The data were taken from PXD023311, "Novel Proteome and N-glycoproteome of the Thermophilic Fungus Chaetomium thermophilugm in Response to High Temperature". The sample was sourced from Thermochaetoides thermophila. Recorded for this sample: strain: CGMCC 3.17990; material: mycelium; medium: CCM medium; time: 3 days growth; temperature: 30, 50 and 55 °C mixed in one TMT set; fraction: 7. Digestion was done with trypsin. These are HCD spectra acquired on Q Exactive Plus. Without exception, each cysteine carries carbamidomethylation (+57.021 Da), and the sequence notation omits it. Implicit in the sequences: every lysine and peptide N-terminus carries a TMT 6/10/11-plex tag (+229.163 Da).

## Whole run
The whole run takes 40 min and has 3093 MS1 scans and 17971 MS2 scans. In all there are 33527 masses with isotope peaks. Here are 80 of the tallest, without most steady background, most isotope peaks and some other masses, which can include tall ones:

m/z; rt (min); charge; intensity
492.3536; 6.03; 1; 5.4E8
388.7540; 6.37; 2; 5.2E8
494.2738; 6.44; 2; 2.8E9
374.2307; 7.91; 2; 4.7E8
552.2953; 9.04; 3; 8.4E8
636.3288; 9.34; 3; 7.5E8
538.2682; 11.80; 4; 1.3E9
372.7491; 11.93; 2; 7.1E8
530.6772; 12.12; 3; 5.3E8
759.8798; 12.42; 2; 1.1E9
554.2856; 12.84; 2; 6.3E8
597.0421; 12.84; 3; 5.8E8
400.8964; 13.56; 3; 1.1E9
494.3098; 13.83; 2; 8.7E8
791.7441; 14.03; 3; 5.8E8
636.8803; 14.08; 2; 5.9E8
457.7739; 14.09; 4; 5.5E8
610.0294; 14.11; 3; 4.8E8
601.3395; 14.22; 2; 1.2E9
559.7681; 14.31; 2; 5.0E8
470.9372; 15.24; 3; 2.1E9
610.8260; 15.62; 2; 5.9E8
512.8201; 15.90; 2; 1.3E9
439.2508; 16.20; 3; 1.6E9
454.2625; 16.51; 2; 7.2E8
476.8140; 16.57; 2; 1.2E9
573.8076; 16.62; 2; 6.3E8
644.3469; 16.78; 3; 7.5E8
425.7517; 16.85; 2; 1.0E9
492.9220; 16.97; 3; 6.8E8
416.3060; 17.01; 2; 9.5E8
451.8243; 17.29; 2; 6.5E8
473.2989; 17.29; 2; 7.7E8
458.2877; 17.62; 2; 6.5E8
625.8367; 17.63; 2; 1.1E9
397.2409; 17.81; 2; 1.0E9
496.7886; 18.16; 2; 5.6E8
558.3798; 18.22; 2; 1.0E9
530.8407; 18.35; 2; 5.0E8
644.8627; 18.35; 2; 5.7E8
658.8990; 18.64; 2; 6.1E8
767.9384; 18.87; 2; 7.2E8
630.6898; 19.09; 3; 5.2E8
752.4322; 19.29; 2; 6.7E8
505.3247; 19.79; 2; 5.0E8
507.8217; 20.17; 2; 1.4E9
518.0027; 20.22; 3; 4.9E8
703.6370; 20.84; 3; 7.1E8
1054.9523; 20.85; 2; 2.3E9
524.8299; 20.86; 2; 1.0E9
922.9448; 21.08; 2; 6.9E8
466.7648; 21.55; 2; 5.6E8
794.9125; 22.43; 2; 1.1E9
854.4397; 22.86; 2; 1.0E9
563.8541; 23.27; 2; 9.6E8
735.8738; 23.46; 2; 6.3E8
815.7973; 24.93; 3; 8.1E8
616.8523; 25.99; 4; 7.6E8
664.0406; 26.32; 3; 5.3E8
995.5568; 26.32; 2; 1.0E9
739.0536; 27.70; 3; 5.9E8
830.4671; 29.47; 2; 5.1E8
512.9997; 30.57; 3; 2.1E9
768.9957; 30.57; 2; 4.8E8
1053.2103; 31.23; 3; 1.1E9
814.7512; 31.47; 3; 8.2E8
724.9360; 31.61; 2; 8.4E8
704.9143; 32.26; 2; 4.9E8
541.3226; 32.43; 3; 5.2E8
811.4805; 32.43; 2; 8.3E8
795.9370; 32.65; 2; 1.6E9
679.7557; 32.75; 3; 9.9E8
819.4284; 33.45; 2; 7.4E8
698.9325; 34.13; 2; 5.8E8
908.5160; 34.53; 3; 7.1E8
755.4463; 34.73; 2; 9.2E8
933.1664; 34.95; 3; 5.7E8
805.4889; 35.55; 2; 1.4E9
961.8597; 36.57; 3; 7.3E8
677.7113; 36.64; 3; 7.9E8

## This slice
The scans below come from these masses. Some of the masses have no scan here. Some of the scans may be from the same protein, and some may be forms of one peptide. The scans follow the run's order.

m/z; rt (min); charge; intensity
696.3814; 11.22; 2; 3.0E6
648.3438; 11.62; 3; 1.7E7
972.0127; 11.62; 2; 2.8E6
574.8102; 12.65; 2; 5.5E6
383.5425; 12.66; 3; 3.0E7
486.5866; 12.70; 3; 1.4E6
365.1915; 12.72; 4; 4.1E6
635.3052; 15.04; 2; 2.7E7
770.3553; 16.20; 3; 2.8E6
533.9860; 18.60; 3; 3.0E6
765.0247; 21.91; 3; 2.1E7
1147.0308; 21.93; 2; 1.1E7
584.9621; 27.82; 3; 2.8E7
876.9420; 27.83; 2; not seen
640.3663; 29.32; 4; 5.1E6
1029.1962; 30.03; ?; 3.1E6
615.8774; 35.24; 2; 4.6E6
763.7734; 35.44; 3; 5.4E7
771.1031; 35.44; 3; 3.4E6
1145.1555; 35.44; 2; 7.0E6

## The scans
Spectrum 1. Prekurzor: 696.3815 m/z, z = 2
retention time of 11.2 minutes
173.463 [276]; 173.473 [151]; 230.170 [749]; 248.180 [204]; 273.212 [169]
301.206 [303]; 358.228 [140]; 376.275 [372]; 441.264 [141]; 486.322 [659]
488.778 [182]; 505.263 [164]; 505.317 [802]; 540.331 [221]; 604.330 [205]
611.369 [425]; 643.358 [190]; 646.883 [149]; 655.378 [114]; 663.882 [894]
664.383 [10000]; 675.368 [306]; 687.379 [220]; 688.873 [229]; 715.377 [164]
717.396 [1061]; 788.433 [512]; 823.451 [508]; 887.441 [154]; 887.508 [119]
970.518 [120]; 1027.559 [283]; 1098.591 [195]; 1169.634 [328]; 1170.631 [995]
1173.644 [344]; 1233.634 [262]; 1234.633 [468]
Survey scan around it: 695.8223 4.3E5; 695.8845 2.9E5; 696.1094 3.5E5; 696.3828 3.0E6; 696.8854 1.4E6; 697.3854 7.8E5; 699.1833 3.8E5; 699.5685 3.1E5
Peptide call: AGM[Oxidation]VAPDEK 99%
From: 3-isopropylmalate dehydratase (CTHT_0030240, G0S3Q4, Chaetomium thermophilum)
Peak assignments: {"664.383": "precursor-CH4SO++", "717.396": "y4", "505.317": "y2", "230.170": "tag ion", "788.433": "y5", "823.451": "b7-CH4SO", "611.369": "b5-CH4SO", "376.275": "y1", "675.368": "b5", "301.206": "b1", "1027.559": "y8-CH4SO", "540.331": "b4-CH4SO", "687.379": "precursor-H2O++", "604.330": "b4", "273.212": "a1", "505.263": "b3", "887.441": "b7", "441.264": "b3-CH4SO", "358.228": "b2", "887.508": "y6"}

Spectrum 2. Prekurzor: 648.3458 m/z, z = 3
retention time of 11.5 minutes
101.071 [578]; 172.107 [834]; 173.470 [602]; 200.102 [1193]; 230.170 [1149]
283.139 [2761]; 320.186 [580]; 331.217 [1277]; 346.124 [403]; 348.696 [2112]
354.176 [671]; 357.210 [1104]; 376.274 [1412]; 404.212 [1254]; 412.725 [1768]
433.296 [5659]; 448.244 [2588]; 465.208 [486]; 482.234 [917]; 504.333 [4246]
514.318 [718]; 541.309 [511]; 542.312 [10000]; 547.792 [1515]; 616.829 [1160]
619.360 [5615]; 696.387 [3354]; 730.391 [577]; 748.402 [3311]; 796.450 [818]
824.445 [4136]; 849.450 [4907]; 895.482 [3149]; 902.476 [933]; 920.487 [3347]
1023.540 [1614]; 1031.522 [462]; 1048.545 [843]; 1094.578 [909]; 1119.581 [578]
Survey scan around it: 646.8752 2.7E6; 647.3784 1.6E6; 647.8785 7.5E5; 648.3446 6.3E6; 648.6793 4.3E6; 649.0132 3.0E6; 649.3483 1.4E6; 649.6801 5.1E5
Peptide call: TPNPGQAQATEDAGK 99%
From: Dolichyl-diphosphooligosaccharide--protein glycosyltransferase subunit STT3 (CTHT_0009650, G0S0D7, Chaetomium thermophilum)
Peak assignments: {"542.312": "b3", "433.296": "y2", "619.360": "y4", "849.450": "y6", "504.333": "y3", "824.445": "b6", "696.387": "b5", "920.487": "y7", "748.402": "y5", "895.482": "b7", "283.139": "int PGQ", "1023.540": "b8", "376.274": "y1", "331.217": "b1", "200.102": "int QA", "230.170": "tag ion", "902.476": "y7-H2O", "482.234": "int PGQAQ", "1094.578": "b9", "1048.545": "y8", "172.107": "int QA-CO", "796.450": "a6", "514.318": "a3", "354.176": "int PGQA", "1119.581": "y9", "101.071": "immonium Q", "730.391": "y5-H2O", "1031.522": "y8-NH3", "346.124": "int TED"}

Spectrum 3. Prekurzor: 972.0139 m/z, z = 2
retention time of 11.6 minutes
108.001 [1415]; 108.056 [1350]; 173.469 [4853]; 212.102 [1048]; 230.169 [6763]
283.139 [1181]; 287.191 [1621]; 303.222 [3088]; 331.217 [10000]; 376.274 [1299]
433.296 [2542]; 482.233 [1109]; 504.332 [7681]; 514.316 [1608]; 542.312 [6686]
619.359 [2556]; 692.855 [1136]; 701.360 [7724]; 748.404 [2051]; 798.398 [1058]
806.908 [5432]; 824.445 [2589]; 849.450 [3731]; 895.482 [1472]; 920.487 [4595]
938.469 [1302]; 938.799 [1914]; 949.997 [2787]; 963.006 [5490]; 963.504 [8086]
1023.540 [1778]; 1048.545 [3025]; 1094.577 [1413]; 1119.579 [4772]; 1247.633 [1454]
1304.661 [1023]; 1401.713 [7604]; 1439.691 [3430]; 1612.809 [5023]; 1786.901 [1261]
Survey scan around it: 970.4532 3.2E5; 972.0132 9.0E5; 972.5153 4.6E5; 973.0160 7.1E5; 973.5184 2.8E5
Same neutral mass as scan 2, in a different charge state and at about the same time. Shared peaks include that scan's y2, y3, y4, y5, y6, y7, y8 and y9.
Peptide call: TPNPGQAQATEDAGK 99%
From: Dolichyl-diphosphooligosaccharide--protein glycosyltransferase subunit STT3 (CTHT_0009650, G0S0D7, Chaetomium thermophilum)
Peak assignments: {"331.217": "b1", "963.504": "precursor-NH3++", "701.360": "y12++", "504.332": "y3", "1401.713": "y12", "230.169": "tag ion", "542.312": "b3", "963.006": "precursor-H2O++", "806.908": "y14++", "1612.809": "y14", "1119.579": "y9", "920.487": "y7", "849.450": "y6", "1439.691": "b12", "303.222": "a1", "1048.545": "y8", "824.445": "b6", "619.359": "y4", "433.296": "y2", "748.404": "y5", "1023.540": "b8", "514.316": "a3", "895.482": "b7", "1247.633": "y10", "1094.577": "b9", "376.274": "y1", "283.139": "int PGQ", "482.233": "int PGQAQ", "798.398": "y14-NH3++", "212.102": "int PN", "1304.661": "y11"}

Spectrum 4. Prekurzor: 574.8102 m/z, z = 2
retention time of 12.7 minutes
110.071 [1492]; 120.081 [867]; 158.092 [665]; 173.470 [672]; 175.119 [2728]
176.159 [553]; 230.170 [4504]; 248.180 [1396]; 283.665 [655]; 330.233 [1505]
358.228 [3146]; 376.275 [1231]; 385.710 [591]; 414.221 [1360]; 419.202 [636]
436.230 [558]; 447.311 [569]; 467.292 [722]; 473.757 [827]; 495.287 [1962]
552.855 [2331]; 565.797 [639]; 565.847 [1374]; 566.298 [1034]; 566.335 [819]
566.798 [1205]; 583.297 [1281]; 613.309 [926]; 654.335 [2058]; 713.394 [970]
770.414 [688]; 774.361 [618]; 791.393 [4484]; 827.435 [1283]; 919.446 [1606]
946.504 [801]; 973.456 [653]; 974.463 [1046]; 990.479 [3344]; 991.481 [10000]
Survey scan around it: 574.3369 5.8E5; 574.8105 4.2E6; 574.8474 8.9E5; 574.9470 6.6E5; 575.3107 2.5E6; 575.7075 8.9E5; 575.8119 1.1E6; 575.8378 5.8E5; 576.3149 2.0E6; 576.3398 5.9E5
Peptide call: QHAFGGFR 99%
From: 3-methyl-2-oxobutanoate hydroxymethyltransferase (CTHT_0040620, G0SA12, Chaetomium thermophilum)
Peak assignments: {"230.170": "tag ion", "791.393": "y7", "358.228": "b1", "175.119": "y1", "654.335": "y6", "495.287": "b2", "330.233": "a1", "110.071": "immonium H", "414.221": "b6++", "827.435": "b6", "583.297": "y5", "566.798": "precursor-NH3++ isotope", "566.298": "precursor-NH3++", "713.394": "b4", "120.081": "immonium F", "467.292": "a2", "770.414": "b5", "158.092": "y1-NH3", "419.202": "y4-NH3", "774.361": "y7-NH3", "385.710": "b5++", "436.230": "y4"}

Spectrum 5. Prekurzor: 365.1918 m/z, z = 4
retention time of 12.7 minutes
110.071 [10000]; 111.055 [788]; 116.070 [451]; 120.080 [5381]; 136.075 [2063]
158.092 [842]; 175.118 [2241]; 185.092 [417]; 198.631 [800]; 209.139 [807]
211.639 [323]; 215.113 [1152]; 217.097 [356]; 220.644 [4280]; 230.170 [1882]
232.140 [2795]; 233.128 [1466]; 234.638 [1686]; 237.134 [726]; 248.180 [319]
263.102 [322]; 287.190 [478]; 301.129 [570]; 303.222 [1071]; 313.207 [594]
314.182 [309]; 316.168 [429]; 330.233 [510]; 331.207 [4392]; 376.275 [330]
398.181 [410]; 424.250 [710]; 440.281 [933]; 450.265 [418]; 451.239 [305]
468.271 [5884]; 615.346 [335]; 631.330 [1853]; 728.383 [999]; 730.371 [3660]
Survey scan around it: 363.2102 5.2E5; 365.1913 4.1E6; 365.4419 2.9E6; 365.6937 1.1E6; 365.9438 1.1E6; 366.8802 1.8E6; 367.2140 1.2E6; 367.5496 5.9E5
Peptide call: THFDPYHVGR 99%
From: LCCL domain-containing protein (CTHT_0017330, G0S2I3, Chaetomium thermophilum)
Peak assignments: {"110.071": "immonium H", "468.271": "b2", "120.080": "immonium F", "331.207": "y3", "730.371": "b4", "232.140": "y2", "175.118": "y1", "136.075": "immonium Y", "230.170": "tag ion", "631.330": "y5", "215.113": "y2-NH3", "303.222": "a1", "728.383": "y6", "440.281": "a2", "158.092": "y1-NH3", "209.139": "int HV-CO", "237.134": "int HV", "301.129": "int YH", "316.168": "y5++", "450.265": "b2-H2O", "398.181": "int PYH", "615.346": "b3", "263.102": "int FD", "314.182": "y3-NH3", "451.239": "y4-NH3"}

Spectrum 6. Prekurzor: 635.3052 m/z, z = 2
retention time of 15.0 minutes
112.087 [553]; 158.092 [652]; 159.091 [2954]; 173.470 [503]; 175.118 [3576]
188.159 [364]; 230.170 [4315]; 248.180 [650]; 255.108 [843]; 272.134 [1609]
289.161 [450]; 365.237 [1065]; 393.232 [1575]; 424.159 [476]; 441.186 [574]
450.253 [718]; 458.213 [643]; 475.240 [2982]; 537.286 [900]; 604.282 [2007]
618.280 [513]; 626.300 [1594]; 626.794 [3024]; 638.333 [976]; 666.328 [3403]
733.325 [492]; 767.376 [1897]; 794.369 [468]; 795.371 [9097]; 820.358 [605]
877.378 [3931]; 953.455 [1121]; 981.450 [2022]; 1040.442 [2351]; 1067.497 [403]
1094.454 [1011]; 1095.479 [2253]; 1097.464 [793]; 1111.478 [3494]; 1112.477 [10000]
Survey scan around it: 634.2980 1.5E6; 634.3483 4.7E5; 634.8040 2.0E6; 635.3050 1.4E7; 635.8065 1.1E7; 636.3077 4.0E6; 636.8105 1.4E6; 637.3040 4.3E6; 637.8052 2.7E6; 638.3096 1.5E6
Peptide call: YGSEEWNR 99%
From: 3-isopropylmalate dehydratase (CTHT_0030240, G0S3Q4, Chaetomium thermophilum)
Peak assignments: {"795.371": "b5", "230.170": "tag ion", "877.378": "y7", "175.118": "y1", "666.328": "b4", "626.794": "precursor-NH3++", "475.240": "y3", "159.091": "immonium W", "981.450": "b6", "604.282": "y4", "767.376": "a5", "272.134": "y2-NH3", "626.300": "precursor-H2O++", "393.232": "b1", "953.455": "a6", "365.237": "a1", "638.333": "a4", "537.286": "b3", "450.253": "b2", "158.092": "y1-NH3", "458.213": "y3-NH3", "820.358": "y6", "112.087": "immonium R-NH3", "733.325": "y5", "289.161": "y2"}

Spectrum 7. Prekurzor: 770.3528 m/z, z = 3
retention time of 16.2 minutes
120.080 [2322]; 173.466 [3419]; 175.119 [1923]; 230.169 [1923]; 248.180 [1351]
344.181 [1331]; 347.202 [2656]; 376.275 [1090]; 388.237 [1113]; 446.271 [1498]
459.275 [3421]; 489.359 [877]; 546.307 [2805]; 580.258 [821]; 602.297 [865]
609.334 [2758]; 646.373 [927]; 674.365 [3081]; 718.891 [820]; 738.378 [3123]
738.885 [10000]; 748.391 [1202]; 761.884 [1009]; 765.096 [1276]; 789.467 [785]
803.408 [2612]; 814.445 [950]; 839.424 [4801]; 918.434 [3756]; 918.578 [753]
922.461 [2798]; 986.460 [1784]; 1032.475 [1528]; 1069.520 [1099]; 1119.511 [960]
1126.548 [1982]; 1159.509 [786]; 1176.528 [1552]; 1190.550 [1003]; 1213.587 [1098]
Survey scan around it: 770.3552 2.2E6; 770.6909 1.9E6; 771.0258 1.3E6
Peptide call: SAASQEDNSGFM[Oxidation]TEYVATR 99%
From: Mitogen-activated protein kinase (CTHT_0048470, G0SB08, Chaetomium thermophilum)
Peak assignments: {"839.424": "y7", "918.434": "b7", "459.275": "b3", "738.378": "y6", "674.365": "b5", "546.307": "b4", "922.461": "y8-CH4SO", "609.334": "y5", "347.202": "y3", "803.408": "b6", "120.080": "immonium F", "1126.548": "y10-CH4SO", "175.119": "y1", "230.169": "tag ion", "986.460": "y8", "1176.528": "b10", "1032.475": "b8", "446.271": "y4", "388.237": "b2", "1213.587": "y11-CH4SO", "1190.550": "y10", "1119.511": "b9", "646.373": "a5", "1159.509": "b10-NH3"}

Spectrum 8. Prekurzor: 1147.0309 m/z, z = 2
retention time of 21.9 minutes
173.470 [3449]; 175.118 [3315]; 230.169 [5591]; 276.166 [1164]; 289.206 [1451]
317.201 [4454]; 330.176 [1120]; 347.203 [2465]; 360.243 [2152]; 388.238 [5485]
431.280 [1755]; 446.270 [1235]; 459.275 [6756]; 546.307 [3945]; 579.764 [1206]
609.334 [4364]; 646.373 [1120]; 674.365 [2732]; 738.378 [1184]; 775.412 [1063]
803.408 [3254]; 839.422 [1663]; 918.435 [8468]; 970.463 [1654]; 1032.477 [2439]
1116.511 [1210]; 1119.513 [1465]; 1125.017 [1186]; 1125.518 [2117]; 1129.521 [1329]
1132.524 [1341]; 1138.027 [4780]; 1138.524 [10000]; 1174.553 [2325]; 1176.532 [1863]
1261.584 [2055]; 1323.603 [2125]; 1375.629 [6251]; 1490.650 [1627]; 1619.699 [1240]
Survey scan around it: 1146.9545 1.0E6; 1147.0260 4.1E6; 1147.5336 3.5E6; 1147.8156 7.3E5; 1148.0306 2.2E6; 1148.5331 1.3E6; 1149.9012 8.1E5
Against scan 7, this peptide measures about 15.99 Da lighter. The peaks in common include scan 7's b9, b10, y1, y3, y4, y5, y6 and y7. Moved by the same mass: that scan's y8 to 970.463, y10 to 1174.553.
Peptide call: SAASQEDNSGFMTEYVATR 99%
From: Mitogen-activated protein kinase (CTHT_0048470, G0SB08, Chaetomium thermophilum)
Peak assignments: {"1138.524": "precursor-NH3++", "918.435": "b7", "459.275": "b3", "1375.629": "y12", "230.169": "tag ion", "388.238": "b2", "1138.027": "precursor-H2O++", "317.201": "b1", "609.334": "y5", "546.307": "b4", "175.118": "y1", "803.408": "b6", "674.365": "b5", "347.203": "y3", "1032.477": "b8", "1174.553": "y10", "360.243": "a2", "1323.603": "b11", "1261.584": "y11", "1176.532": "b10", "431.280": "a3", "839.422": "y7", "970.463": "y8", "1490.650": "y13", "1119.513": "b9", "289.206": "a1", "1619.699": "y14", "446.270": "y4", "738.378": "y6", "276.166": "y2", "330.176": "y3-NH3", "646.373": "a5", "775.412": "a6"}

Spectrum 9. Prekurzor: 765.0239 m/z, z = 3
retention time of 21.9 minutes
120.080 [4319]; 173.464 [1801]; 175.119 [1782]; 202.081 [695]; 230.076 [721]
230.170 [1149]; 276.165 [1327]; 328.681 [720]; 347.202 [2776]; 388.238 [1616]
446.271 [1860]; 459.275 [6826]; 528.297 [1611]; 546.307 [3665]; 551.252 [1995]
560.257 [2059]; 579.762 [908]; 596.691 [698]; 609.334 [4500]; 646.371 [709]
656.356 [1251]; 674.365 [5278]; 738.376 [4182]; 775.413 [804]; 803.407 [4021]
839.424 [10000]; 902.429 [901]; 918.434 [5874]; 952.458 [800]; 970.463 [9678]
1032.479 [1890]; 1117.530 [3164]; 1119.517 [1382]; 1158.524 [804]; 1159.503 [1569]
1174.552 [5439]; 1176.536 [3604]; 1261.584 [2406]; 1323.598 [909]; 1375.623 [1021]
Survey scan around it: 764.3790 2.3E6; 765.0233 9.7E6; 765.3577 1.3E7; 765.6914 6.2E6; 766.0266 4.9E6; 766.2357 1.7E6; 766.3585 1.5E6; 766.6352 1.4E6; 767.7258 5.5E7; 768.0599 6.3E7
Same neutral mass as scan 8, in a different charge state and at about the same time. Recurring here: that scan's y4, y5, y6, y7, y8, y10, y11 and y12.
Peptide call: SAASQEDNSGFMTEYVATR 99%
From: Mitogen-activated protein kinase (CTHT_0048470, G0SB08, Chaetomium thermophilum)
Peak assignments: {"839.424": "y7", "970.463": "y8", "459.275": "b3", "918.434": "b7", "1174.552": "y10", "674.365": "b5", "609.334": "y5", "120.080": "immonium F", "738.376": "y6", "803.407": "b6", "546.307": "b4", "1176.536": "b10", "1117.530": "y9", "347.202": "y3", "1261.584": "y11", "1032.479": "b8", "446.271": "y4", "175.119": "y1", "388.238": "b2", "528.297": "b4-H2O", "1159.503": "b10-NH3", "1119.517": "b9", "276.165": "y2", "656.356": "b5-H2O", "230.170": "tag ion", "1375.623": "y12", "1323.598": "b11", "775.413": "a6", "1158.524": "b10-H2O", "952.458": "y8-H2O", "230.076": "int DN", "646.371": "a5", "202.081": "int NS"}

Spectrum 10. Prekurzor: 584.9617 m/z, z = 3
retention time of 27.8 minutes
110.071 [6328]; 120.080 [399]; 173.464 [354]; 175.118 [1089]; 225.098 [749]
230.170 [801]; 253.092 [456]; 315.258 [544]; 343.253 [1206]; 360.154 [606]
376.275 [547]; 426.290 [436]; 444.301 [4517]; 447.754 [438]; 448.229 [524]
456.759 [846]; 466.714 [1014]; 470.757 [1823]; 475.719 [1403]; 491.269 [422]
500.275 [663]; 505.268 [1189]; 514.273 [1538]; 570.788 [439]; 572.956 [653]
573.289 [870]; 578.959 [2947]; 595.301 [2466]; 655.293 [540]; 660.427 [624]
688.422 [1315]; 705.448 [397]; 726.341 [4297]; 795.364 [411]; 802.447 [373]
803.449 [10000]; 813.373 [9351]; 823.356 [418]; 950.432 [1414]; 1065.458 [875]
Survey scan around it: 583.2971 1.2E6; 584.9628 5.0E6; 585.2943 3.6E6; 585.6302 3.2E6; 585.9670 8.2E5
Peptide call: ITPFDHSMFCLR 99%
From: Mitogen-activated protein kinase (CTHT_0048470, G0SB08, Chaetomium thermophilum)
Peak assignments: {"803.449": "b5", "813.373": "y6", "110.071": "immonium H", "444.301": "b2", "726.341": "y5", "578.959": "precursor-H2O+++", "595.301": "y4", "470.757": "b6++", "514.273": "b7++", "950.432": "y7", "475.719": "y7++", "688.422": "b4", "343.253": "b1", "505.268": "b7-H2O++", "175.118": "y1", "466.714": "y7-H2O++", "1065.458": "y8", "230.170": "tag ion", "225.098": "int HS", "660.427": "a4", "360.154": "int PFD", "315.258": "a1", "655.293": "y10++", "448.229": "y3", "253.092": "int DH", "570.788": "b8-H2O++", "426.290": "b2-H2O", "795.364": "y6-H2O", "120.080": "immonium F"}

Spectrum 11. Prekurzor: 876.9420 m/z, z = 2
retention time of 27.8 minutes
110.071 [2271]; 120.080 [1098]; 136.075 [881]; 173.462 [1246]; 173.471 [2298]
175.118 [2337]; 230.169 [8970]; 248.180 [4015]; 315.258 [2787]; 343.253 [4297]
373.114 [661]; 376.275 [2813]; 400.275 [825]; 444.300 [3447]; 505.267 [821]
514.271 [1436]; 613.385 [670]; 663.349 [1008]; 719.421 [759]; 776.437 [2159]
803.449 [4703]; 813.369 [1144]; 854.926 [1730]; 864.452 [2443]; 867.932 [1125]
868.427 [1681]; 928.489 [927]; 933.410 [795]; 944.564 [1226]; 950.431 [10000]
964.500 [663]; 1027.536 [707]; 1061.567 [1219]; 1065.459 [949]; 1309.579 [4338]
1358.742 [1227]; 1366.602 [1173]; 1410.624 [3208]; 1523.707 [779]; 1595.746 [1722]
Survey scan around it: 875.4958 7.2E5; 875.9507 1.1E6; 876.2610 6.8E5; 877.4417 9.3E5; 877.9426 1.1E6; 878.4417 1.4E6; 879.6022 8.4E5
Same neutral mass as scan 10, in a different charge state and at about the same time. Recurring here: that scan's b1, b2, b5, b7++, y1, y6, y7 and y8.
Peptide call: ITPFDHSMFCLR 99%
From: Mitogen-activated protein kinase (CTHT_0048470, G0SB08, Chaetomium thermophilum)
Peak assignments: {"950.431": "y7", "230.169": "tag ion", "803.449": "b5", "1309.579": "y10", "343.253": "b1", "444.300": "b2", "1410.624": "y11", "315.258": "a1", "175.118": "y1", "110.071": "immonium H", "868.427": "precursor-NH3++", "514.271": "b7++", "813.369": "y6", "867.932": "precursor-H2O++", "120.080": "immonium F", "1065.459": "y8", "505.267": "b7-H2O++", "933.410": "y7-NH3", "1027.536": "b7"}

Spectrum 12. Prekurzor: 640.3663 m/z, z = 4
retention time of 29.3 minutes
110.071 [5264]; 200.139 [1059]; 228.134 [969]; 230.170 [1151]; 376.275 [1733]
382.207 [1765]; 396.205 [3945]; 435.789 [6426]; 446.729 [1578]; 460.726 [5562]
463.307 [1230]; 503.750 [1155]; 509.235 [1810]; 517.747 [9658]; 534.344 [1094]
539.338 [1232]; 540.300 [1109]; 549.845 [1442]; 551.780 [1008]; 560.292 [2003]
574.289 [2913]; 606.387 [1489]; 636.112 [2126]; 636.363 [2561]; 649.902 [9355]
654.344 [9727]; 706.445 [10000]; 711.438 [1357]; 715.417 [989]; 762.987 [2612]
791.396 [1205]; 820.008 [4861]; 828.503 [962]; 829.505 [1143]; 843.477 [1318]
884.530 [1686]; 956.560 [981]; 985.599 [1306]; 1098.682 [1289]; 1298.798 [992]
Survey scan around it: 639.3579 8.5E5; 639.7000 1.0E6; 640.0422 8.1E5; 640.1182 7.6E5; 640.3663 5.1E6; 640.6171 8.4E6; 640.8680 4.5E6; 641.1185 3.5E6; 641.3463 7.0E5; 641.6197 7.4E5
Peptide call: YFNHENIISILDIQKPR 99%
From: Mitogen-activated protein kinase (CTHT_0048470, G0SB08, Chaetomium thermophilum)
Peak assignments: {"706.445": "y10++", "654.344": "b3", "517.747": "b6++", "649.902": "y9++", "435.789": "y5++", "460.726": "b5++", "110.071": "immonium H", "820.008": "y12++", "396.205": "b4++", "574.289": "b7++", "762.987": "y11++", "636.363": "precursor-NH3++++ isotope", "636.112": "precursor-NH3++++", "509.235": "b6-NH3++", "884.530": "y13++", "606.387": "y8++", "549.845": "y7++", "985.599": "y6", "1098.682": "y7", "791.396": "b4", "230.170": "tag ion", "540.300": "b2", "200.139": "int NI-CO", "1298.798": "y9", "228.134": "int NI"}

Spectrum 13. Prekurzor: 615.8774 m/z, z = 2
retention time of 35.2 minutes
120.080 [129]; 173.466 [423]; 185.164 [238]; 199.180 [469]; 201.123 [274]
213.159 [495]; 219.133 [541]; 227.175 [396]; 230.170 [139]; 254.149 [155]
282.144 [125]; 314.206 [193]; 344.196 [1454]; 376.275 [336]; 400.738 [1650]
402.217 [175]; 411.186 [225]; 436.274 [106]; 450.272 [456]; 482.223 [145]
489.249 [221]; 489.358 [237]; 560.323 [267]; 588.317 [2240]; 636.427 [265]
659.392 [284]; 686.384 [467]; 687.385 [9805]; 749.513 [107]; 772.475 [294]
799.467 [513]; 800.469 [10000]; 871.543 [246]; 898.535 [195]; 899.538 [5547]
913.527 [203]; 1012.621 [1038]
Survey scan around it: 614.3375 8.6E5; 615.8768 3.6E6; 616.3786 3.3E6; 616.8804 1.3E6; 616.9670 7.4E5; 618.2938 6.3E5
Peptide call: GDSVVIVLLS 99%
From: Delta(14)-sterol reductase (CTHT_0022090, G0S405, Chaetomium thermophilum)
Peak assignments: {"800.469": "b6", "687.385": "b5", "899.538": "b7", "588.317": "b4", "1012.621": "b8", "219.133": "y2", "213.159": "int VI", "199.180": "int LL-CO", "227.175": "int LL", "772.475": "a6", "659.392": "a5", "201.123": "y2-H2O", "560.323": "a4", "871.543": "a7", "185.164": "int VI-CO", "489.249": "b3", "314.206": "y3-H2O", "402.217": "b2", "230.170": "tag ion"}

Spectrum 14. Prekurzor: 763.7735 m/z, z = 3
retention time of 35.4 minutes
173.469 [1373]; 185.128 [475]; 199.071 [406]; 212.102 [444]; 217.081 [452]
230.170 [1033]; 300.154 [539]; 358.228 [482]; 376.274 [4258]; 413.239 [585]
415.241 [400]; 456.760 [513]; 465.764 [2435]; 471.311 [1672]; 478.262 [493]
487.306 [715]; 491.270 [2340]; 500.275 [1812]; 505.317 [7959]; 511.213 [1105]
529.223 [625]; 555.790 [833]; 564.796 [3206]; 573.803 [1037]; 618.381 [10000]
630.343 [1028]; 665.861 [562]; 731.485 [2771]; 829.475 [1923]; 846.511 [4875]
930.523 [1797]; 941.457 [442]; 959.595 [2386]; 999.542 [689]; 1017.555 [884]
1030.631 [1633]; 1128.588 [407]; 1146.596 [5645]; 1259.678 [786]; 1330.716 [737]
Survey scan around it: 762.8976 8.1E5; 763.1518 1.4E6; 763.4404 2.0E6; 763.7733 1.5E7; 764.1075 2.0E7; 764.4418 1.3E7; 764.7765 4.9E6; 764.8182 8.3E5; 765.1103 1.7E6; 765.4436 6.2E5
Peptide call: QLFPNTSELALDLLEK 99%
From: Mitogen-activated protein kinase (CTHT_0048470, G0SB08, Chaetomium thermophilum)
Peak assignments: {"618.381": "b3", "505.317": "y2", "1146.596": "b8", "846.511": "y5", "376.274": "y1", "731.485": "y4", "959.595": "y6", "829.475": "b5", "930.523": "b6", "471.311": "b2", "1030.631": "y7", "230.170": "tag ion", "1017.555": "b7", "1259.678": "b9", "1330.716": "b10", "487.306": "y2-H2O", "999.542": "b7-H2O", "529.223": "int PNTSE", "413.239": "int LALD", "300.154": "int ALD", "358.228": "b1", "185.128": "int LA", "217.081": "int SE", "212.102": "int PN", "1128.588": "b8-H2O", "199.071": "int SE-H2O"}

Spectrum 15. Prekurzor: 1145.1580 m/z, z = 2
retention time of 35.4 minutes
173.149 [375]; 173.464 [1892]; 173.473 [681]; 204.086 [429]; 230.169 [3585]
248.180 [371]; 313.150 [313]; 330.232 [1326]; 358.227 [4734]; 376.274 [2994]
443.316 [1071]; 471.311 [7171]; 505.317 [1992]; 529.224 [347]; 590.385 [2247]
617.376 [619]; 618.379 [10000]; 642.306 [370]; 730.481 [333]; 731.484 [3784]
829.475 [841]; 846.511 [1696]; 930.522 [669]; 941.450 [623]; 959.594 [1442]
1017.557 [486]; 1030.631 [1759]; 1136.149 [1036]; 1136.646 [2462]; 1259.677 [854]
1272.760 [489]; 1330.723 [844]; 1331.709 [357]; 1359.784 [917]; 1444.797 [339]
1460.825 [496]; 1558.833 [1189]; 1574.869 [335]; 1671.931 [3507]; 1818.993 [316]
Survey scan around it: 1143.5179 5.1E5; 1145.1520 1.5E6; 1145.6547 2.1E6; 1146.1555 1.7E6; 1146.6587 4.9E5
The same neutral mass as scan 14, in a different charge state and at about the same time. The peaks in common include scan 14's b9, b10, y1, y2, y4, y5, y6 and y7.
Peptide call: QLFPNTSELALDLLEK 99%
From: Mitogen-activated protein kinase (CTHT_0048470, G0SB08, Chaetomium thermophilum)
Peak assignments: {"618.379": "b3", "471.311": "b2", "358.227": "b1", "731.484": "y4", "230.169": "tag ion", "376.274": "y1", "1136.646": "precursor-NH3++", "590.385": "a3", "505.317": "y2", "1030.631": "y7", "846.511": "y5", "959.594": "y6", "330.232": "a1", "1558.833": "b12", "443.316": "a2", "1136.149": "precursor-H2O++", "1359.784": "y10", "1259.677": "b9", "1330.723": "b10", "829.475": "b5", "930.522": "b6", "1460.825": "y11", "1272.760": "y9", "1017.557": "b7", "642.306": "int PNTSEL", "529.224": "int PNTSE", "1574.869": "y12", "1818.993": "y14", "313.150": "int PNT"}

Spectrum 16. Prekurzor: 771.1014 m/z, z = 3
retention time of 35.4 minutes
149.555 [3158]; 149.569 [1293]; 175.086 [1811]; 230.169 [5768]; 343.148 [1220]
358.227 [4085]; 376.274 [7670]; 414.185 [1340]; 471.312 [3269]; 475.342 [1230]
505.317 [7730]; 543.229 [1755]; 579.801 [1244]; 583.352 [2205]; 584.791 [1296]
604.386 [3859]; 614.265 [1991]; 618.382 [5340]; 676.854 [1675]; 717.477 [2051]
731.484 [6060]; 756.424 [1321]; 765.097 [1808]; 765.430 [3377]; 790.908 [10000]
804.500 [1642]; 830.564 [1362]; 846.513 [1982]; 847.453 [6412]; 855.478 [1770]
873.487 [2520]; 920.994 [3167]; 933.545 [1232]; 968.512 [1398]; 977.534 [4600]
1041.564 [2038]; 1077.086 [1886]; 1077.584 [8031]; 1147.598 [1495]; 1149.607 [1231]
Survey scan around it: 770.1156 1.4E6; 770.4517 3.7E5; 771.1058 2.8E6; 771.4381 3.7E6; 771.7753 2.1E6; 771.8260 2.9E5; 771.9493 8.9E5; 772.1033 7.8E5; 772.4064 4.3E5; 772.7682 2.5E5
Peptide call: QLFPNTSELALDLLEK with a sodium ion in place of a proton (+21.982 Da) (unlocalised) 40%
From: Mitogen-activated protein kinase (CTHT_0048470, G0SB08, Chaetomium thermophilum), if the peptide is right
Peak assignments: {"505.317": "y2", "376.274": "y1", "847.453": "y13++", "731.484": "y4", "230.169": "tag ion", "618.382": "b3", "977.534": "y15++", "358.227": "b1", "765.430": "precursor-NH3+++", "471.312": "b2", "920.994": "y14++", "846.513": "y5", "765.097": "precursor-H2O+++"}

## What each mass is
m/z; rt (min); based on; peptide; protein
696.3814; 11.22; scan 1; AGM[Oxidation]VAPDEK; 3-isopropylmalate dehydratase (G0S3Q4)
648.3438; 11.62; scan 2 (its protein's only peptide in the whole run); TPNPGQAQATEDAGK; Dolichyl-diphosphooligosaccharide--protein glycosyltransferase subunit STT3 (G0S0D7) (rests on one peptide)
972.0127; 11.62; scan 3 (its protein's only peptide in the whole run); TPNPGQAQATEDAGK; Dolichyl-diphosphooligosaccharide--protein glycosyltransferase subunit STT3 (G0S0D7) (rests on one peptide)
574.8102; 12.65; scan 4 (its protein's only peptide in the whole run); QHAFGGFR; 3-methyl-2-oxobutanoate hydroxymethyltransferase (G0SA12) (rests on one peptide)
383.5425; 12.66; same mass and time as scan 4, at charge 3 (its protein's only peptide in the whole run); QHAFGGFR; 3-methyl-2-oxobutanoate hydroxymethyltransferase (G0SA12) (rests on one peptide)
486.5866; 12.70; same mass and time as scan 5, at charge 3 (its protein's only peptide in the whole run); THFDPYHVGR; LCCL domain-containing protein (G0S2I3) (rests on one peptide)
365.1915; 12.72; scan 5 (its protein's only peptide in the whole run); THFDPYHVGR; LCCL domain-containing protein (G0S2I3) (rests on one peptide)
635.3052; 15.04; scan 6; YGSEEWNR; 3-isopropylmalate dehydratase (G0S3Q4)
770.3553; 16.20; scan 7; SAASQEDNSGFM[Oxidation]TEYVATR; Mitogen-activated protein kinase (G0SB08)
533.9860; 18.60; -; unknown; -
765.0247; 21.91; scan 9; SAASQEDNSGFMTEYVATR; Mitogen-activated protein kinase (G0SB08)
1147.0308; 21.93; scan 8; SAASQEDNSGFMTEYVATR; Mitogen-activated protein kinase (G0SB08)
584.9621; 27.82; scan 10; ITPFDHSMFCLR; Mitogen-activated protein kinase (G0SB08)
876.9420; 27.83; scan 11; ITPFDHSMFCLR; Mitogen-activated protein kinase (G0SB08)
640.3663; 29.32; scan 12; YFNHENIISILDIQKPR; Mitogen-activated protein kinase (G0SB08)
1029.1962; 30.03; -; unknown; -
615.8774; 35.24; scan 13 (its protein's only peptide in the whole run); GDSVVIVLLS; Delta(14)-sterol reductase (G0S405) (rests on one peptide)
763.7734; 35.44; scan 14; QLFPNTSELALDLLEK; Mitogen-activated protein kinase (G0SB08)
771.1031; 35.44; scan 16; QLFPNTSELALDLLEK, carrying a sodium ion in place of a proton (+21.982 Da) at an undetermined site (only a guess); Mitogen-activated protein kinase (G0SB08), if the peptide is right
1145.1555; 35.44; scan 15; QLFPNTSELALDLLEK; Mitogen-activated protein kinase (G0SB08)

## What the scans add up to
- Scans 1 and 6: 2 peptides of 3-isopropylmalate dehydratase (CTHT_0030240, G0S3Q4, Chaetomium thermophilum). These scans cover residues 242-250 and 264-271 of its 783 residues.
- Scans 7, 8, 9, 10, 11, 12, 14 and 15: 4 peptides of Mitogen-activated protein kinase (CTHT_0048470, G0SB08, Chaetomium thermophilum). These scans cover residues 52-63, 73-89, 169-187 and 273-288 of its 353 residues. Scan 16 may belong here too.